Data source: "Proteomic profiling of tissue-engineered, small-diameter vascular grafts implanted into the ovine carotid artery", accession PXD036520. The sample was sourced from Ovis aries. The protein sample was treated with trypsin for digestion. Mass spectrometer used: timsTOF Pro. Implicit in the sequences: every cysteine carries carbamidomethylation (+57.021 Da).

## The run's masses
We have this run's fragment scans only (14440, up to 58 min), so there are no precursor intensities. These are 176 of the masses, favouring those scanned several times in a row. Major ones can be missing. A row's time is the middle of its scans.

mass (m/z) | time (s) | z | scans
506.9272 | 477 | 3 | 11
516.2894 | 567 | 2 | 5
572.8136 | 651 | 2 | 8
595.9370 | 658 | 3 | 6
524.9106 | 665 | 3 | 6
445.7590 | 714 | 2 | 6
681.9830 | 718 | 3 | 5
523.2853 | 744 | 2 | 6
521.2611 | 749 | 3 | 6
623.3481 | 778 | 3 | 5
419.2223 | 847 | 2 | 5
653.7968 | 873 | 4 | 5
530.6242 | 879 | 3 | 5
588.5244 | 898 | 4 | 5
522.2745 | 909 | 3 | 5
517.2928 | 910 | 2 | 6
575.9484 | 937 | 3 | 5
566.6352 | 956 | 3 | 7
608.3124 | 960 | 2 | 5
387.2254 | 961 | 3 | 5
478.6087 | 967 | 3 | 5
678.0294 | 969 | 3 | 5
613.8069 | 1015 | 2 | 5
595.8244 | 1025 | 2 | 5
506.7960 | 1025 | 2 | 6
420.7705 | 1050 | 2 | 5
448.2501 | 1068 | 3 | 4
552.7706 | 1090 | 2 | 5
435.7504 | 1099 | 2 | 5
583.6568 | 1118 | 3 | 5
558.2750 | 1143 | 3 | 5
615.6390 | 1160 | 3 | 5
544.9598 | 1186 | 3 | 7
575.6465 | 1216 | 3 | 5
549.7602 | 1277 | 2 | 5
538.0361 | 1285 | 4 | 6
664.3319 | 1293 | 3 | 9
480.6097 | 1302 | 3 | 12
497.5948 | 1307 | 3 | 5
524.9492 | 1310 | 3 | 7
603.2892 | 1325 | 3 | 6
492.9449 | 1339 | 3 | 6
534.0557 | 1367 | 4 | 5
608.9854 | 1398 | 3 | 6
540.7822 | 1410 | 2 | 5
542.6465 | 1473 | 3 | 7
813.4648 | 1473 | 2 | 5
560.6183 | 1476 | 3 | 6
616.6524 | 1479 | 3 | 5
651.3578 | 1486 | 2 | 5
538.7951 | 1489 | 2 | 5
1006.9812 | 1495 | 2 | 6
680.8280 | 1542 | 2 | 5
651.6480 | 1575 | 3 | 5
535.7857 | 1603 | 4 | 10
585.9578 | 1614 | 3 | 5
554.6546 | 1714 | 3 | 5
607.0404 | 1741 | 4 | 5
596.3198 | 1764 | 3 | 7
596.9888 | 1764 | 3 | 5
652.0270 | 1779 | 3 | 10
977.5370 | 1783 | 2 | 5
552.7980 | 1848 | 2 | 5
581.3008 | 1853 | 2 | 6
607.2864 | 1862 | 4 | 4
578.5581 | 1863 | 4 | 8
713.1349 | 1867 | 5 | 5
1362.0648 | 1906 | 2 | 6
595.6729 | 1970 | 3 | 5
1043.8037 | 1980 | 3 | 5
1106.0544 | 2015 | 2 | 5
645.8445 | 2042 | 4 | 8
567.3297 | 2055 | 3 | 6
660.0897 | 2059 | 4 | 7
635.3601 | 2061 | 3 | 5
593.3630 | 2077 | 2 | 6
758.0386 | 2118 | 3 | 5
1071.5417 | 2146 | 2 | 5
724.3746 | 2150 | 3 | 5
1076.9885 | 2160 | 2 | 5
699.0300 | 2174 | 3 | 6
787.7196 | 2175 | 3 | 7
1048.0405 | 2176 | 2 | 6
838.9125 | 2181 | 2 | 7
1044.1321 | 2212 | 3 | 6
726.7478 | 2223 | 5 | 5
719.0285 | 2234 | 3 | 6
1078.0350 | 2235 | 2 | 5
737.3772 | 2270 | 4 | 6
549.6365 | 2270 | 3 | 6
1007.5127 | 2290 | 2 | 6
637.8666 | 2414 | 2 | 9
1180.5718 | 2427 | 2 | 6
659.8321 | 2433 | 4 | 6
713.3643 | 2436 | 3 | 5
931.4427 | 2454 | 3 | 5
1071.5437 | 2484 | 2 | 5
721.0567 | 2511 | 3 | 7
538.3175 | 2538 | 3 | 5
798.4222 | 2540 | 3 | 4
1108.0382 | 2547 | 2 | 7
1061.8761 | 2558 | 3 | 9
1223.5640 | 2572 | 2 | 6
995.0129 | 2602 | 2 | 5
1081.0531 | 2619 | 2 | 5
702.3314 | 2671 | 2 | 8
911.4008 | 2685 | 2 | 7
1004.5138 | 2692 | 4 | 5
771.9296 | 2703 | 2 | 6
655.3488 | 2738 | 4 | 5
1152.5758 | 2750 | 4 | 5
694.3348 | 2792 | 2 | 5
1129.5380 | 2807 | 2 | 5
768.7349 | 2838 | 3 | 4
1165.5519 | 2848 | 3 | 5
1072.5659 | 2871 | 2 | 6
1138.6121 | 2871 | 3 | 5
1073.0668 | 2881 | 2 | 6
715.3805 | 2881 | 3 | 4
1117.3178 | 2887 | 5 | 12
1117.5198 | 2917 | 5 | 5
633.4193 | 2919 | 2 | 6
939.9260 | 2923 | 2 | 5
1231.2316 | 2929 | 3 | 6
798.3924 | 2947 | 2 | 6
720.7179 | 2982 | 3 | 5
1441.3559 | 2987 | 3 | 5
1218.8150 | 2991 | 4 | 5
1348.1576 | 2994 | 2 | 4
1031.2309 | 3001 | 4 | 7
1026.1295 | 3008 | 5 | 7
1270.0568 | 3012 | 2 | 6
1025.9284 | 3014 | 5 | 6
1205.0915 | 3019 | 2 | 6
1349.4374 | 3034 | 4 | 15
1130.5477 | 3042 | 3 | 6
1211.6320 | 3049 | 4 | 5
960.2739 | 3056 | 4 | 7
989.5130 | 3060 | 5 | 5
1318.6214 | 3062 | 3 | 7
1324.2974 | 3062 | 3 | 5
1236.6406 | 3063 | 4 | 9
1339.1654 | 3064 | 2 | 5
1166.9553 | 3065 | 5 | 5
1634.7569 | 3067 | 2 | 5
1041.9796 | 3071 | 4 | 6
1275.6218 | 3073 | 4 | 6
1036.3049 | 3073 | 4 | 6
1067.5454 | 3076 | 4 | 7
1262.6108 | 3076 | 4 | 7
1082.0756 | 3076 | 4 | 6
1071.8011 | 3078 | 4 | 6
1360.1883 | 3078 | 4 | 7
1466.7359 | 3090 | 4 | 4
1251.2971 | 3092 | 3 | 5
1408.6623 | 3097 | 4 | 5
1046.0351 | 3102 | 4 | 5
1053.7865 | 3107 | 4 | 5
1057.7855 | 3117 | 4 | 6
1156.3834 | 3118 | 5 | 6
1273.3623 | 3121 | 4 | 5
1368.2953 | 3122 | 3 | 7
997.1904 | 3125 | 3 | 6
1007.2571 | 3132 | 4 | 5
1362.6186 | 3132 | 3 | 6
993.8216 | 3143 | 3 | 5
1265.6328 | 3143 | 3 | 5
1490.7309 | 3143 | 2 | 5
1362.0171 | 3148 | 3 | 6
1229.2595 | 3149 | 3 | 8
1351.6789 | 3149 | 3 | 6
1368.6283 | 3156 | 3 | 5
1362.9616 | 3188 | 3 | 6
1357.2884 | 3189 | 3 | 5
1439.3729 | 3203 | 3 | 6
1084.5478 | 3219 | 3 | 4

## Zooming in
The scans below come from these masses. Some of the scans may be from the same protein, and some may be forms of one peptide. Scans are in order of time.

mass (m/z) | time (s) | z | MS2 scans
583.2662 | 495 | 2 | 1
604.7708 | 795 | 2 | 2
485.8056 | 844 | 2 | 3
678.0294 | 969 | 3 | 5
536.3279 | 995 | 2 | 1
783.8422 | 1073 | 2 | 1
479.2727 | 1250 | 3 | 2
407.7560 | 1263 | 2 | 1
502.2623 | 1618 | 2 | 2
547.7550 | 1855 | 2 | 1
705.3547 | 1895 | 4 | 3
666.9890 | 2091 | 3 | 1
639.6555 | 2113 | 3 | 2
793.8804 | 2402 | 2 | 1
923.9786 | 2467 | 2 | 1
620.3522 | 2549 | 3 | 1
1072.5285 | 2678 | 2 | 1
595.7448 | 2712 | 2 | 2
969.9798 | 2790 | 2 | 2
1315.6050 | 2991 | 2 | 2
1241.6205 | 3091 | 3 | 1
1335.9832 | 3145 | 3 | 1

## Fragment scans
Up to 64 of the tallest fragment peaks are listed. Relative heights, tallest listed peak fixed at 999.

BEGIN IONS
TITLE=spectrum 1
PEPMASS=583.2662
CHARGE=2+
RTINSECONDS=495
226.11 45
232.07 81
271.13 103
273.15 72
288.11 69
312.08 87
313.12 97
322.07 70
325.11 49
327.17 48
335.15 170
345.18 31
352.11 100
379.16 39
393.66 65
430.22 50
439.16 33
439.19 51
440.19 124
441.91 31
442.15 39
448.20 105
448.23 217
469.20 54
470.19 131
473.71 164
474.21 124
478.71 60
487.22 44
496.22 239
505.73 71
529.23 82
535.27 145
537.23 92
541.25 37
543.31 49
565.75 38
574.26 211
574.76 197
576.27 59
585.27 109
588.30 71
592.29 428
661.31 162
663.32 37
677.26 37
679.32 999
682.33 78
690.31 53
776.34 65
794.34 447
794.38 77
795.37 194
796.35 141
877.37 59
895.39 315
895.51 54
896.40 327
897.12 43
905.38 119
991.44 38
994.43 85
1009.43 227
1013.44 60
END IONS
Possible peptides:
1) GVNTDSGSICR: 99%
From: Peptidase D (PEPD, A0AC11ERD9)
Explained peaks: 335.15 = y2, 448.23 = y3, 535.27 = y4, 592.29 = y5, 679.32 = y6, 794.34 = y7, 895.39 = y8, 448.20 = y8++, 1009.43 = y9, 430.22 = y3-H2O, 661.31 = y6-H2O, 776.34 = y7-H2O, 877.37 = y8-H2O, 439.19 = y8-H2O++, 991.44 = y9-H2O, 496.22 = y9-H2O++, 469.20 = b5-H2O, 470.19 = b5-NH3, 574.26 = precursor-H2O++, 574.76 = precursor-NH3++, 345.18 = int(SGSI), 896.40 = y8 isotope

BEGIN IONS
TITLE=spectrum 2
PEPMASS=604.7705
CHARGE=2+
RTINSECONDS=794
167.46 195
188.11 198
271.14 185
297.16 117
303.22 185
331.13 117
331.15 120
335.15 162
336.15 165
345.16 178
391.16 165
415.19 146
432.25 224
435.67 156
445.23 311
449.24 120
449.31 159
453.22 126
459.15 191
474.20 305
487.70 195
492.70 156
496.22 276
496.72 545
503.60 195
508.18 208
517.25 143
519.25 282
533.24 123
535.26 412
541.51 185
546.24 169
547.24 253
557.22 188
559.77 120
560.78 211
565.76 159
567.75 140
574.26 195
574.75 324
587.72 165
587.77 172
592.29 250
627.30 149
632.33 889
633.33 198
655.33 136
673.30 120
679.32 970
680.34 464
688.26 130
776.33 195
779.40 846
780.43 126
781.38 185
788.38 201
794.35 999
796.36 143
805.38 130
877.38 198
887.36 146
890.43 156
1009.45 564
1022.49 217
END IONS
Relative to scan 1, the neutral mass is about 43.01 Da heavier. Shared peaks include that scan's y2, y4, y5, y6, y7 and y9.
Possible peptides:
1) (+43.01)-GVNTDSGSICR: 85%
From: Peptidase D (PEPD, A0AC11ERD9)
Explained peaks: 335.15 = y2, 535.26 = y4, 592.29 = y5, 679.32 = y6, 794.35 = y7, 1009.45 = y9, 415.19 = b4, 517.25 = y4-H2O, 331.15 = y6-H2O++, 776.33 = y7-H2O, 877.38 = y8-H2O, 496.22 = y9-H2O++, 546.24 = y10-NH3++, 331.13 = int(NTD)

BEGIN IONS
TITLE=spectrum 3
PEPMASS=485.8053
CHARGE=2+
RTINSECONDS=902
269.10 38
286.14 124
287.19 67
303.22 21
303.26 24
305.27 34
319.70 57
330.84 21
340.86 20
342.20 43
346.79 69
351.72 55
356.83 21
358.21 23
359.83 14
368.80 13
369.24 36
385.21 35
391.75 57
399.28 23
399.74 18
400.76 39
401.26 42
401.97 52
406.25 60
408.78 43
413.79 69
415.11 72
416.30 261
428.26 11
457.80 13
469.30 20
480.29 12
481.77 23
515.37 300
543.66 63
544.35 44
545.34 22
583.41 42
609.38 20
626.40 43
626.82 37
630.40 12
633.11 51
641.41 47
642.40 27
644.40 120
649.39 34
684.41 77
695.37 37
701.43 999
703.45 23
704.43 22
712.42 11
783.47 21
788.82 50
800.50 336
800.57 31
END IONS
Possible peptides:
1) GLVGEVIKR: 99%
From: Nucleoside diphosphate kinase (JEQ12_002946, A0A835ZYB4)
Explained peaks: 303.22 = y2, 416.30 = y3, 515.37 = y4, 644.40 = y5, 701.43 = y6, 800.50 = y7, 400.76 = y7++, 399.28 = y3-NH3, 626.40 = y5-H2O, 684.41 = y6-NH3, 783.47 = y7-NH3, 391.75 = y7-H2O++, 342.20 = int(EVI), 385.21 = int(VGEV)

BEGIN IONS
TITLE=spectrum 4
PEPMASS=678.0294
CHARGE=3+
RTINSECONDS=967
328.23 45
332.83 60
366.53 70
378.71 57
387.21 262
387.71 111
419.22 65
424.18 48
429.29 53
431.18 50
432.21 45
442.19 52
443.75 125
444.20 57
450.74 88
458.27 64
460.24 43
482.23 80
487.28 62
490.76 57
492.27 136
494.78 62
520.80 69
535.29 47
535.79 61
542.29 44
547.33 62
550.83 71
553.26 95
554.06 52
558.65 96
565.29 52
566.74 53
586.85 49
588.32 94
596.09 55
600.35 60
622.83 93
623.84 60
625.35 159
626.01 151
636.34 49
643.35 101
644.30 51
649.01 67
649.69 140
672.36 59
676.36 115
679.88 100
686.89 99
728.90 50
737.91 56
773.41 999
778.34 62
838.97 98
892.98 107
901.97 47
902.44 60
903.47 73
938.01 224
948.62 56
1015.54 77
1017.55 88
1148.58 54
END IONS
Possible peptides:
1) SAAETVTKGGIMLPEKSQGK: 90%
From: 10 kDa heat shock protein, mitochondrial (JEQ12_006043, A0A836A170)
Explained peaks: 419.22 = y4, 676.36 = y6, 773.41 = y7, 387.21 = y7++, 443.75 = y8++, 1017.55 = y9, 622.83 = y12++, 686.89 = y13++, 901.97 = y17++, 902.44 = b10, 1015.54 = b11, 378.71 = y7-NH3++, 728.90 = y14-NH3++, 892.98 = y17-H2O++, 442.19 = b5-H2O, 565.29 = b12-NH3++, 672.36 = precursor-NH3+++

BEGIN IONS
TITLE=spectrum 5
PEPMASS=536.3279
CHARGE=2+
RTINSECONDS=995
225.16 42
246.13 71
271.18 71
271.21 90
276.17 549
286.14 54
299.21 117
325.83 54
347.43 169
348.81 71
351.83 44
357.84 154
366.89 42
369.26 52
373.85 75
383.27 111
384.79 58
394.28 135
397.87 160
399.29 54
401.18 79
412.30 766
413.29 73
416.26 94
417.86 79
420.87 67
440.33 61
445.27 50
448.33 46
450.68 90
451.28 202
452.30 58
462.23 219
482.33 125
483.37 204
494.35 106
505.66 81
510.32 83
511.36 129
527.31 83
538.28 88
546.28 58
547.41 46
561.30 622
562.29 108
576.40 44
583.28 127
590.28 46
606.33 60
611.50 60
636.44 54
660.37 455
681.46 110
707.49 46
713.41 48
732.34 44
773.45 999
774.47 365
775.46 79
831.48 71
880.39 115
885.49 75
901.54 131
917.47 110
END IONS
Possible peptides:
1) GIKLVVADTR: 99%
From: Ubiquitin like modifier activating enzyme 1 (UBA1, A0AC11C3N4)
Explained peaks: 276.17 = y2, 462.23 = y4, 561.30 = y5, 660.37 = y6, 773.45 = y7, 901.54 = y8, 451.28 = y8++, 299.21 = b3, 412.30 = b4, 511.36 = b5, 681.46 = b7, 394.28 = b4-H2O, 271.21 = a3, 483.37 = a5, 286.14 = int(VAD), 440.33 = int(KLVV)

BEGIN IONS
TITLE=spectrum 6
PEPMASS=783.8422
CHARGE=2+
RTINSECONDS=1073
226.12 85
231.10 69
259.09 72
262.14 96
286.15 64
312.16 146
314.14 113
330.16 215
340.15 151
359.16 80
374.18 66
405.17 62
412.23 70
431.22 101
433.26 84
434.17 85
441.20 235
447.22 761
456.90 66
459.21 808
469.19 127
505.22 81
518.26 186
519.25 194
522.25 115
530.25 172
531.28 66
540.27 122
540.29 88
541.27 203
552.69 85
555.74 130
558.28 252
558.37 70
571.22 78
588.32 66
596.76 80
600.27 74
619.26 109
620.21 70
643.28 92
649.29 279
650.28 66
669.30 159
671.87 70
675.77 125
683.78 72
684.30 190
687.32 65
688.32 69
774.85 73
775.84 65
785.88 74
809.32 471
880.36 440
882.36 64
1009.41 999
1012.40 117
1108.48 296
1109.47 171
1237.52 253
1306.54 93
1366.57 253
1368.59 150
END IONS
Possible peptides:
1) TVEEVEACMAGQDK: 99%
From: Peptidase D (PEPD, A0AC11ERD9)
Explained peaks: 262.14 = y2, 447.22 = y4, 518.26 = y5, 649.29 = y6, 809.32 = y7, 405.17 = y7++, 880.36 = y8, 1009.41 = y9, 505.22 = y9++, 1108.48 = y10, 1237.52 = y11, 619.26 = y11++, 1366.57 = y12, 683.78 = y12++, 330.16 = b3, 459.21 = b4, 558.28 = b5, 687.32 = b6, 312.16 = b3-H2O, 441.20 = b4-H2O, 540.27 = b5-H2O, 669.30 = b6-H2O, 431.22 = a4

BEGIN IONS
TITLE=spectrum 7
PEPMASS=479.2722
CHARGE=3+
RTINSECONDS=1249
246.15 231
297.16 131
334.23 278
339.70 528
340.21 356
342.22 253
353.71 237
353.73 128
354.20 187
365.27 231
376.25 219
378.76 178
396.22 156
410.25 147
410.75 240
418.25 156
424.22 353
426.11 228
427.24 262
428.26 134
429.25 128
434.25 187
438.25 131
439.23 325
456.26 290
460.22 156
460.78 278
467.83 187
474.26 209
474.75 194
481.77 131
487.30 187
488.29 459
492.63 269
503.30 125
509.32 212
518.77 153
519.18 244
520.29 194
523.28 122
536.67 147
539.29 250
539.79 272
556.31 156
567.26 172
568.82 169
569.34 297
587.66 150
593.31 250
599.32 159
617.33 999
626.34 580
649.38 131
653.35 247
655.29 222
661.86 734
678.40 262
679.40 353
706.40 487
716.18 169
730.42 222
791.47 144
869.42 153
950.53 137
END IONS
Possible peptides:
1) LADRIHLEELAR: 99%
From: Peptidase D (PEPD, A0AC11ERD9)
Explained peaks: 246.15 = y2, 488.29 = y4, 617.33 = y5, 730.42 = y6, 568.82 = y9++, 626.34 = y10++, 661.86 = y11++, 456.26 = b4, 569.34 = b5, 706.40 = b6, 353.71 = b6++, 410.25 = b7++, 539.29 = b9++, 342.22 = y3-NH3, 599.32 = y5-H2O, 481.77 = y8-H2O++, 653.35 = y11-NH3++, 438.25 = b4-H2O, 439.23 = b4-NH3, 428.26 = a4, 678.40 = a6, 539.79 = b9++ isotope

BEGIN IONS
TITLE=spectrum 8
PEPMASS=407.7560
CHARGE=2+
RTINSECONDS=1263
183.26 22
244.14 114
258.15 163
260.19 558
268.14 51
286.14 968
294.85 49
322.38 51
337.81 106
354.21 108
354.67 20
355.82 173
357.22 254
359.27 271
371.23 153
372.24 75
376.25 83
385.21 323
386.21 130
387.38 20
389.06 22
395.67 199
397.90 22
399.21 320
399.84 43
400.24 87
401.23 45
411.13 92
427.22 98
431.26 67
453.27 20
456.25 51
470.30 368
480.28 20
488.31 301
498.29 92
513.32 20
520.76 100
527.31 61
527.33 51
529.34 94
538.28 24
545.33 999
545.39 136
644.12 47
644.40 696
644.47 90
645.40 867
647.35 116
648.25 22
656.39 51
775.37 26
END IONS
Compared with scan 3, the neutral mass is about 156.10 Da lighter. Moved by the same mass: that scan's y3 to 260.19 (y2 here), y4 to 359.27 (y3 here), y5 to 488.31 (y4 here), y6 to 545.33 (y5 here), y7 to 644.40 (y6 here).
Possible peptides:
1) GLVGEVIK: 99%
From: Nucleoside diphosphate kinase (JEQ12_002946, A0A835ZYB4)
Explained peaks: 260.19 = y2, 359.27 = y3, 488.31 = y4, 545.33 = y5, 644.40 = y6, 456.25 = b5, 470.30 = y4-H2O, 286.14 = int(VGE), 385.21 = int(VGEV)

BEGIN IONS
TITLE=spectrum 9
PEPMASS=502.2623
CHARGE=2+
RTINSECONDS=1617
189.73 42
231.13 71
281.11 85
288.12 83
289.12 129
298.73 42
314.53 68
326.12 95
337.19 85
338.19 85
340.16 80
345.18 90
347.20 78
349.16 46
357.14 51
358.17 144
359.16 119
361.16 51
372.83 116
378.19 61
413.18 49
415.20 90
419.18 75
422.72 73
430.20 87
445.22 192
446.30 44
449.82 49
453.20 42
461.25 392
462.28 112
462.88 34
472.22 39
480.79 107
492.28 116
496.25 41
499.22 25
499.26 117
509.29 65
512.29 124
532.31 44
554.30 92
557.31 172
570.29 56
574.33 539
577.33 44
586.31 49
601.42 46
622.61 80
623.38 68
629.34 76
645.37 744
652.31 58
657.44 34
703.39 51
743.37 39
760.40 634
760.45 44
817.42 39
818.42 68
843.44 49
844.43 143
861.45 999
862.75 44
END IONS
Possible peptides:
1) DKDALWQK: 85%
From: FYVE and coiled-coil domain-containing protein 1 (JEQ12_008539, A0A6P7D3V8)
Explained peaks: 461.25 = y3, 574.33 = y4, 645.37 = y5, 760.40 = y6, 359.16 = b3, 430.20 = b4, 557.31 = y4-NH3, 743.37 = y6-NH3

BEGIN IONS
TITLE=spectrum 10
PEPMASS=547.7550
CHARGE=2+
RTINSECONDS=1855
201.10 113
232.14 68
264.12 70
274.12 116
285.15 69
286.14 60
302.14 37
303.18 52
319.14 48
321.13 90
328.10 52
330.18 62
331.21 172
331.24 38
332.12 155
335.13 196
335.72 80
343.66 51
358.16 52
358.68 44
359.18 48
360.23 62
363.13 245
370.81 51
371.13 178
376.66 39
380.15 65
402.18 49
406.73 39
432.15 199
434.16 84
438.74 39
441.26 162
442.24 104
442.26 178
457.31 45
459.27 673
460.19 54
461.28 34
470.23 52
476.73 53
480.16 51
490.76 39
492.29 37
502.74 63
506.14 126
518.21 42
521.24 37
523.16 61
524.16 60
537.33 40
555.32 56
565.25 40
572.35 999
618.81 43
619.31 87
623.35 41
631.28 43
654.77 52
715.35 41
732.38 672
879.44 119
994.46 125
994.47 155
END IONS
Possible peptides:
1) (+43.01)-GDFCIQVGR: 90%
From: Nucleoside diphosphate kinase (JEQ12_002946, A0A835ZYB4)
Explained peaks: 232.14 = y2, 331.21 = y3, 459.27 = y4, 572.35 = y5, 732.38 = y6, 879.44 = y7, 994.47 = y8, 363.13 = b3, 523.16 = b4, 441.26 = y4-H2O, 442.24 = y4-NH3, 555.32 = y5-NH3, 715.35 = y6-NH3, 335.13 = a3, 274.12 = int(CI), 285.15 = int(QVG), 402.18 = int(CIQ)

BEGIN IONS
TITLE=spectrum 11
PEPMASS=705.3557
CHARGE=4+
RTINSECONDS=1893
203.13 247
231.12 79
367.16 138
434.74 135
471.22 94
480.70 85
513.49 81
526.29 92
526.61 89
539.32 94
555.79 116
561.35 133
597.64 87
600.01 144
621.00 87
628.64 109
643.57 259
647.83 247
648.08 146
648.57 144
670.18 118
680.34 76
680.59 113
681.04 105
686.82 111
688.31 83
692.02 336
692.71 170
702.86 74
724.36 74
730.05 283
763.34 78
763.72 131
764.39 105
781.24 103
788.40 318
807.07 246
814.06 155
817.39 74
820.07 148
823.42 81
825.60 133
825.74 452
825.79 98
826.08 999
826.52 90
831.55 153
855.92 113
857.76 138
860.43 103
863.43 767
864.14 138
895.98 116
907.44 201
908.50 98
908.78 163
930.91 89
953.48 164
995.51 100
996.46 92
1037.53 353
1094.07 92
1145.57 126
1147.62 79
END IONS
Possible peptides:
1) VMLGETNPADSKPGTIRGDFCIQVGR: 90%
From: Nucleoside diphosphate kinase (JEQ12_002946, A0A835ZYB4)
Explained peaks: 788.40 = y14++, 895.98 = y16++, 597.64 = y16+++, 953.48 = y17++, 1037.53 = y19++, 692.02 = y19+++, 730.05 = y20+++, 763.72 = y21+++, 825.74 = y23+++, 863.43 = y24+++, 647.83 = y24++++, 680.59 = y25++++, 231.12 = b2, 702.86 = y12-NH3++, 648.08 = y24++++ isotope, 826.08 = y23+++ isotope

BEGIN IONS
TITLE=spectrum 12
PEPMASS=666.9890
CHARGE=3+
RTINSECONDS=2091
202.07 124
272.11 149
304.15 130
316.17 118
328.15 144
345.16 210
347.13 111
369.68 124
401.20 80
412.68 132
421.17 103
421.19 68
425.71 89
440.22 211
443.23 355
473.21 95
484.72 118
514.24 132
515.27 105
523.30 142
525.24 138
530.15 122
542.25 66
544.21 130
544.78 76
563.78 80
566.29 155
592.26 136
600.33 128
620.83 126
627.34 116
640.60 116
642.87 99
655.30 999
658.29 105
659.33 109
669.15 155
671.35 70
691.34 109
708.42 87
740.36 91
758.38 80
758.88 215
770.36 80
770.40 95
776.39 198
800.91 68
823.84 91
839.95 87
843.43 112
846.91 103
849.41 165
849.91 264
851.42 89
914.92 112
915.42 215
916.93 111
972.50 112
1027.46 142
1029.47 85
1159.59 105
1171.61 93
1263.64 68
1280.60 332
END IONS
Possible peptides:
1) AVMSAMKPGVWWPDMHR: 99%
From: Peptidase D (PEPD, A0AC11ERD9)
Explained peaks: 443.23 = y3, 655.30 = y5, 328.15 = y5++, 421.19 = y6++, 1027.46 = y7, 514.24 = y7++, 1280.60 = y10, 770.36 = y12++, 849.41 = y14++, 914.92 = y15++, 972.50 = b10, 412.68 = y6-NH3++, 849.91 = y14++ isotope, 915.42 = y15++ isotope

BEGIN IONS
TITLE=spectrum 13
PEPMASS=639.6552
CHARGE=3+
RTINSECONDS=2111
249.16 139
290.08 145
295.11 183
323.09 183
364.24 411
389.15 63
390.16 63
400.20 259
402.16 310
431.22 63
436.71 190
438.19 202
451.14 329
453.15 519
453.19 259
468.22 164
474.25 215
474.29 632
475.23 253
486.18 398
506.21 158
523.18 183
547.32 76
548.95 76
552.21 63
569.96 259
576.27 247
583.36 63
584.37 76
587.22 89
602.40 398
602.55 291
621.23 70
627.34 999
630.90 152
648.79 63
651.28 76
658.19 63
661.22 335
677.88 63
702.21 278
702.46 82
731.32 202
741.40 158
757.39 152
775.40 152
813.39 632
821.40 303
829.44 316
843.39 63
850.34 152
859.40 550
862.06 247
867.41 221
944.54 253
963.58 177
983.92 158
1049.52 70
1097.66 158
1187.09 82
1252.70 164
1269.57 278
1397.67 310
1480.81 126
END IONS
Possible peptides: unassigned

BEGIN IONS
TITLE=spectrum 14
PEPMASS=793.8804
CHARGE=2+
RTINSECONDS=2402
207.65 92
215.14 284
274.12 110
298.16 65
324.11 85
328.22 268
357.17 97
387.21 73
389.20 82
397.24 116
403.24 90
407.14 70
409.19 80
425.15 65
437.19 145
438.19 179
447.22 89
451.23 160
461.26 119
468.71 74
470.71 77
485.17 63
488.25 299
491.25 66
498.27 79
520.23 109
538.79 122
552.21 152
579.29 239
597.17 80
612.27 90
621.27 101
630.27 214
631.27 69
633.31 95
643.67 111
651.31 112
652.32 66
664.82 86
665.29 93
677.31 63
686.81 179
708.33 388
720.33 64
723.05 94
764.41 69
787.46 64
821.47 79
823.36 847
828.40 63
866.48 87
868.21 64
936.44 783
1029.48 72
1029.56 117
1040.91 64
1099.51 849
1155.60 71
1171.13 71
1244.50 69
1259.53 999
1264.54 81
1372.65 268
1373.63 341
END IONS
Possible peptides:
1) TIICYIDEQFER: 99%
From: Septin 2 (SEPTIN2, A0AC11DN88)
Explained peaks: 451.23 = y3, 579.29 = y4, 708.33 = y5, 823.36 = y6, 936.44 = y7, 1099.51 = y8, 1259.53 = y9, 630.27 = y9++, 1372.65 = y10, 686.81 = y10++, 215.14 = b2, 328.22 = b3, 488.25 = b4, 651.31 = b5, 764.41 = b6, 621.27 = y9-H2O++, 633.31 = b5-H2O, 437.19 = int(ICY)

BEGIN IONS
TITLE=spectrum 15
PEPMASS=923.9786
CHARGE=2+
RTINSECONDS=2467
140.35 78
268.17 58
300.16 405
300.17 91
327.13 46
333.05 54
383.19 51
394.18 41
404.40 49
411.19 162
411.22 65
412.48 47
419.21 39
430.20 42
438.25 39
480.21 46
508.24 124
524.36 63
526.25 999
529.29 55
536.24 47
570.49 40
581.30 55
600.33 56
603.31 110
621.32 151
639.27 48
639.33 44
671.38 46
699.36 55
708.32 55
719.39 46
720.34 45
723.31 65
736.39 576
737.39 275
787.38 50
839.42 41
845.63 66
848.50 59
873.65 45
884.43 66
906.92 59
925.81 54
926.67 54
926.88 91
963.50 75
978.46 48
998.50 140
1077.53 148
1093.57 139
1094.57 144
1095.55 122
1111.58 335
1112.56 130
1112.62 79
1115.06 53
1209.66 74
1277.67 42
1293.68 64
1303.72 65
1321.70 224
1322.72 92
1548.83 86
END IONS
Possible peptides:
1) LLTQDQGQGGIPLPEPSP: 90%
From: Platelet activating factor acetylhydrolase 1b catalytic subunit 3 (PAFAH1B3, A0AC11CZS4)
Explained peaks: 300.16 = y3, 526.25 = y5, 639.33 = y6, 736.39 = y7, 963.50 = y10, 699.36 = b6, 884.43 = b8, 998.50 = b10, 1111.58 = b11, 1321.70 = b13, 411.19 = y4-H2O, 508.24 = y5-H2O, 621.32 = y6-H2O, 1093.57 = b11-H2O, 1094.57 = b11-NH3, 1303.72 = b13-H2O

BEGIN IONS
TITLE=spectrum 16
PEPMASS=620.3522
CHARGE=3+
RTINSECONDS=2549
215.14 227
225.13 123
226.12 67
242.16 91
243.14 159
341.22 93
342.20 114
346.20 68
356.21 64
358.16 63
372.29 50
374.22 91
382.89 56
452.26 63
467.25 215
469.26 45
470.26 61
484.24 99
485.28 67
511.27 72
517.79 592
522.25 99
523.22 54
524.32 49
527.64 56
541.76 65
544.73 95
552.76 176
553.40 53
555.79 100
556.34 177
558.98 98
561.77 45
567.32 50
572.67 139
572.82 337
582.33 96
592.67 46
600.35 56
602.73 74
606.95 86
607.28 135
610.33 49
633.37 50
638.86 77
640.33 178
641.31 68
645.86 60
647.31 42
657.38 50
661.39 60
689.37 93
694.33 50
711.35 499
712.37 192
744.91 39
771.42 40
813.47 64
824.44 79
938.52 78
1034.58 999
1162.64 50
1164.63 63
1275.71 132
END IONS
Possible peptides:
1) ELIEVLQPLIAEHQAR: 99%
From: Tryptophan--tRNA ligase, cytoplasmic (JEQ12_008054, A0A835ZYM2)
Explained peaks: 374.22 = y3, 511.27 = y4, 640.33 = y5, 711.35 = y6, 824.44 = y7, 469.26 = y8++, 1034.58 = y9, 517.79 = y9++, 1162.64 = y10, 1275.71 = y11, 243.14 = b2, 356.21 = b3, 694.33 = y6-NH3, 572.82 = y10-H2O++, 225.13 = b2-H2O, 467.25 = b4-H2O, 215.14 = a2, 226.12 = int(QP), 342.20 = int(IEV), 470.26 = int(EVLQ)

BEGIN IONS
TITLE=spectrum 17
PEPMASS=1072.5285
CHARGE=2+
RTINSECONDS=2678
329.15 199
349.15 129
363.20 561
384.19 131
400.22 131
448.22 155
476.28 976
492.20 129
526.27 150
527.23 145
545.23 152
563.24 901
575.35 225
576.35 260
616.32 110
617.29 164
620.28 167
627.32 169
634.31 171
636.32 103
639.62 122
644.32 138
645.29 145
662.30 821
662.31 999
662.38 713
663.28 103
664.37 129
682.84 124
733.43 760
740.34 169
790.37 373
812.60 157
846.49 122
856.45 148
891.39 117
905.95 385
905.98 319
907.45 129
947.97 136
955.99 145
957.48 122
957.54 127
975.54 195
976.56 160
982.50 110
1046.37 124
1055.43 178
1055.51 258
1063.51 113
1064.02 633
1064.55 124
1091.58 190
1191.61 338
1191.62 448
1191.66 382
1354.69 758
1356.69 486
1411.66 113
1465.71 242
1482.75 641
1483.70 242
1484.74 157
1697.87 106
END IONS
Possible peptides:
1) YAVNDVQYTDEIASVLTSR: 99%
From: Peptidase D (PEPD, A0AC11ERD9)
Explained peaks: 363.20 = y3, 476.28 = y4, 575.35 = y5, 662.38 = y6, 733.43 = y7, 846.49 = y8, 975.54 = y9, 1191.62 = y11, 1354.69 = y12, 1482.75 = y13, 905.95 = y16++, 448.22 = b4, 563.24 = b5, 662.31 = b6, 790.37 = b7, 1411.66 = b12, 957.54 = y9-H2O, 1465.71 = y13-NH3, 982.50 = y18-NH3++, 545.23 = b5-H2O, 644.32 = b6-H2O, 645.29 = b6-NH3, 1063.51 = precursor-H2O++, 1064.02 = precursor-NH3++, 329.15 = int(VND)

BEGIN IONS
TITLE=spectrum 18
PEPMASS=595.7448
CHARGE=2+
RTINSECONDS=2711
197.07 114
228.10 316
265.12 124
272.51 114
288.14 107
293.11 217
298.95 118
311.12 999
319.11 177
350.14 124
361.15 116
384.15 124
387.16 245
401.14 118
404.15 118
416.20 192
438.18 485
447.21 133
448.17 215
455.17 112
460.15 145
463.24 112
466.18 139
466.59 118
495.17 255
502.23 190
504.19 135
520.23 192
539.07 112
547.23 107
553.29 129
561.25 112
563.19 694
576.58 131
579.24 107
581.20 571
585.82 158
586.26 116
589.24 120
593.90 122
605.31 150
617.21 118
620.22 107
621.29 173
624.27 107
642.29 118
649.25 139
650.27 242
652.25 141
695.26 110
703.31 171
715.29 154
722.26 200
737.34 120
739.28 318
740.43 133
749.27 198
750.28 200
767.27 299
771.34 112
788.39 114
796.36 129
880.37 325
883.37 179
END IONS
Possible peptides:
1) SCAFDWIYE: 99%
From: Nucleoside diphosphate kinase (JEQ12_002946, A0A835ZYB4)
Explained peaks: 311.12 = y2, 319.11 = b3, 466.18 = b4, 581.20 = b5, 880.37 = b7, 293.11 = y2-H2O, 448.17 = b4-H2O, 563.19 = b5-H2O, 749.27 = b6-H2O, 438.18 = a4

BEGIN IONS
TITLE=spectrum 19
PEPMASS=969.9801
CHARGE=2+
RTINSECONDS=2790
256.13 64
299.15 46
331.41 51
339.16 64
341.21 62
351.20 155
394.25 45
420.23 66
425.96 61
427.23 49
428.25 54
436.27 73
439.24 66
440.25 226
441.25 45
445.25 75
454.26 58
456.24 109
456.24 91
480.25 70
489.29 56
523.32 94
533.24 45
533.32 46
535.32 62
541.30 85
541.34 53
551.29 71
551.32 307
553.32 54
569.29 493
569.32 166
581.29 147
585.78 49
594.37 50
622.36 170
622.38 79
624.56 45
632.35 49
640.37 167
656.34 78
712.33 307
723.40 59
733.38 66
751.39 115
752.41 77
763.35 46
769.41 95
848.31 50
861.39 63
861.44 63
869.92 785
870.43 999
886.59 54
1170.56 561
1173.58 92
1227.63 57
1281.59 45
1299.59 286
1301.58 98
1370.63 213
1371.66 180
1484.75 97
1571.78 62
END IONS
Possible peptides:
1) SLPASLAEPDFVMTDFAK: 90%
From: Ubiquitin like modifier activating enzyme 1 (UBA1, A0AC11C3N4)
Explained peaks: 480.25 = y4, 581.29 = y5, 712.33 = y6, 1170.56 = y10, 585.78 = y10++, 1299.59 = y11, 1370.63 = y12, 869.92 = y16++, 456.24 = b5, 569.32 = b6, 640.37 = b7, 769.41 = b8, 1227.63 = b12, 1281.59 = y11-H2O, 351.20 = b4-H2O, 551.32 = b6-H2O, 622.36 = b7-H2O, 751.39 = b8-H2O, 428.25 = a5, 541.34 = a6, 256.13 = int(PAS), 440.25 = int(PASLA), 569.29 = int(PASLAE), 870.43 = y16++ isotope

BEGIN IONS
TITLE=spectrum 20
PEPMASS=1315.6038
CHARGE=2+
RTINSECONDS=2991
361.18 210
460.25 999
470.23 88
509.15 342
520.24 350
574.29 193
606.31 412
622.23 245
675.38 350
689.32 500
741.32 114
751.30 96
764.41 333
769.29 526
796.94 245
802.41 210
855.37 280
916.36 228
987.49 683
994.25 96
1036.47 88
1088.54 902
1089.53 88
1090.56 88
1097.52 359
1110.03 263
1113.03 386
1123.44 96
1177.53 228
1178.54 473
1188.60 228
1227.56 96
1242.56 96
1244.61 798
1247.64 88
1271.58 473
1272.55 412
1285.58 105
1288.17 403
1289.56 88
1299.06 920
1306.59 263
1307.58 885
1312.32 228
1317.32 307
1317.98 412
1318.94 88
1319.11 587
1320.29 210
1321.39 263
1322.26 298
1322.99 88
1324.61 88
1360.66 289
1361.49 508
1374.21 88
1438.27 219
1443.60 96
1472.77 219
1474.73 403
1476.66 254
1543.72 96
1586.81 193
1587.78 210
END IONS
Possible peptides:
1) IYDDDFFQNLDGVTNALDNVDAR: 99%
From: Ubiquitin like modifier activating enzyme 1 (UBA1, A0AC11C3N4)
Explained peaks: 460.25 = y4, 574.29 = y5, 689.32 = y6, 802.41 = y7, 987.49 = y9, 1088.54 = y10, 1244.61 = y12, 1177.53 = y21++, 622.23 = b5, 769.29 = b6, 916.36 = b7, 1271.58 = b10, 1443.60 = b12, 751.30 = b6-H2O, 1306.59 = precursor-H2O++, 509.15 = int(YDDD)

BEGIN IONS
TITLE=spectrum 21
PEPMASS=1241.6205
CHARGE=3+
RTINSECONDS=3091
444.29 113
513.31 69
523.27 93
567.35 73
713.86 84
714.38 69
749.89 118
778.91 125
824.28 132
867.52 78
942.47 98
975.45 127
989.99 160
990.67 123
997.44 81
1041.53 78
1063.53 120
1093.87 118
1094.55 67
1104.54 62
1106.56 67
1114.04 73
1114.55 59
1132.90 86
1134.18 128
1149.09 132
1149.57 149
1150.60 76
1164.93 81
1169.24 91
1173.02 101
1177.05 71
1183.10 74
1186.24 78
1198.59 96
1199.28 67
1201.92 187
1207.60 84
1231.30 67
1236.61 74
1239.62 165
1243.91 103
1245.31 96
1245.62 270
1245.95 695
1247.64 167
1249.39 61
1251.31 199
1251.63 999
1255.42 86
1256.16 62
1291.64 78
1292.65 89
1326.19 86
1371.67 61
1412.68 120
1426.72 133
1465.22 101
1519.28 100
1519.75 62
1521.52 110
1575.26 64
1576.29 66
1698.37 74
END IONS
Possible peptides:
1) GIFGFTDSDCIGKISFPAIQAAPSFSNSFPQIFR: 60%
From: Tryptophan--tRNA ligase, cytoplasmic (JEQ12_008054, A0A835ZYM2), if the peptide is right
Explained peaks: 1426.72 = y12, 713.86 = y12++, 1106.56 = y20++, 1149.09 = b22++, 1104.54 = b21-H2O++

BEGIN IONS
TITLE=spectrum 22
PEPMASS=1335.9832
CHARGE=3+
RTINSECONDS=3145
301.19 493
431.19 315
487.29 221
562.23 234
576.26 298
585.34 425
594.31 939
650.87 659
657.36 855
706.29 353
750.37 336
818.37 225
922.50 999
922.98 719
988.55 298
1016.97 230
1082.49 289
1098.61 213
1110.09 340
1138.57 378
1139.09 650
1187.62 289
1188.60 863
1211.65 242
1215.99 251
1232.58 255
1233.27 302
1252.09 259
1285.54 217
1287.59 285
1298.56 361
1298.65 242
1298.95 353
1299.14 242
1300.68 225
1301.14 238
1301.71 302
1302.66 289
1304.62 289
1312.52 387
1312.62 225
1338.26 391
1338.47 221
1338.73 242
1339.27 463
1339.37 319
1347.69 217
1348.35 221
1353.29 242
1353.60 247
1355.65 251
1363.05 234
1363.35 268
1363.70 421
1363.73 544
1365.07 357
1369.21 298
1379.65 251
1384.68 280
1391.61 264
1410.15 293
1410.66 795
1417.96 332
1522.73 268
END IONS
Possible peptides:
1) TLSAISSSTDPTSYDGFGPFMPGFEIIPYNDLPALER: 60%
From: Ornithine aminotransferase, mitochondrial (JEQ12_011739, A0A836CSQ6), if the peptide is right
Explained peaks: 585.34 = y5, 1187.62 = y10, 594.31 = y10++, 1300.68 = y11, 922.50 = y16++, 1138.57 = y20++, 1379.65 = y24++

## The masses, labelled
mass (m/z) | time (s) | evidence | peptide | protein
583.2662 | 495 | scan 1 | GVNTDSGSICR | PEPD
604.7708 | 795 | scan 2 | (+43.01)-GVNTDSGSICR | PEPD
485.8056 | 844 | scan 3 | GLVGEVIKR | Nucleoside diphosphate kinase (A0A835ZYB4)
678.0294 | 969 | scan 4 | SAAETVTKGGIMLPEKSQGK | 10 kDa heat shock protein, mitochondrial (A0A836A170)
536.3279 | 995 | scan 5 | GIKLVVADTR | UBA1
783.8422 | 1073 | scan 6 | TVEEVEACMAGQDK | PEPD
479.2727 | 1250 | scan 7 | LADRIHLEELAR | PEPD
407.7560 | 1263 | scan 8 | GLVGEVIK | Nucleoside diphosphate kinase (A0A835ZYB4)
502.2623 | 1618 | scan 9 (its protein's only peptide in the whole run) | DKDALWQK | FYVE and coiled-coil domain-containing protein 1 (A0A6P7D3V8) (rests on one peptide)
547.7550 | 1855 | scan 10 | (+43.01)-GDFCIQVGR | Nucleoside diphosphate kinase (A0A835ZYB4)
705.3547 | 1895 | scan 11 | VMLGETNPADSKPGTIRGDFCIQVGR | Nucleoside diphosphate kinase (A0A835ZYB4)
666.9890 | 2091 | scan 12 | AVMSAMKPGVWWPDMHR | PEPD
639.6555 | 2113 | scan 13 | unlabelled | -
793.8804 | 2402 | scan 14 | TIICYIDEQFER | SEPTIN2
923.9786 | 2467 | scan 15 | LLTQDQGQGGIPLPEPSP | PAFAH1B3
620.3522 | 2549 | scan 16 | ELIEVLQPLIAEHQAR | Tryptophan--tRNA ligase, cytoplasmic (A0A835ZYM2)
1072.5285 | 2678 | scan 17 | YAVNDVQYTDEIASVLTSR | PEPD
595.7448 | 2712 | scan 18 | SCAFDWIYE | Nucleoside diphosphate kinase (A0A835ZYB4)
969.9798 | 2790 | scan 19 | SLPASLAEPDFVMTDFAK | UBA1
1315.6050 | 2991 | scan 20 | IYDDDFFQNLDGVTNALDNVDAR | UBA1
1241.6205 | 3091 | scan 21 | GIFGFTDSDCIGKISFPAIQAAPSFSNSFPQIFR (uncertain) | Tryptophan--tRNA ligase, cytoplasmic (A0A835ZYM2), if the peptide is right
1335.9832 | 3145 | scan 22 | TLSAISSSTDPTSYDGFGPFMPGFEIIPYNDLPALER (uncertain) | Ornithine aminotransferase, mitochondrial (A0A836CSQ6), if the peptide is right

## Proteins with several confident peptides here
- Scans 1, 2, 6, 7, 12 and 17: 5 peptides of Peptidase D (PEPD, A0AC11ERD9). These scans cover residues 121-139, 149-159, 315-343 and 548-561 of its 570 residues.
- Scans 3, 8, 10, 11 and 18: 5 peptides of Nucleoside diphosphate kinase (JEQ12_002946, A0A835ZYB4). These scans cover residues 19-27, 89-114 and 144-152 of its 152 residues.
- Scans 5, 19 and 20: 3 peptides of Ubiquitin like modifier activating enzyme 1 (UBA1, A0AC11C3N4). These scans cover residues 291-300, 413-430 and 667-689 of its 1166 residues.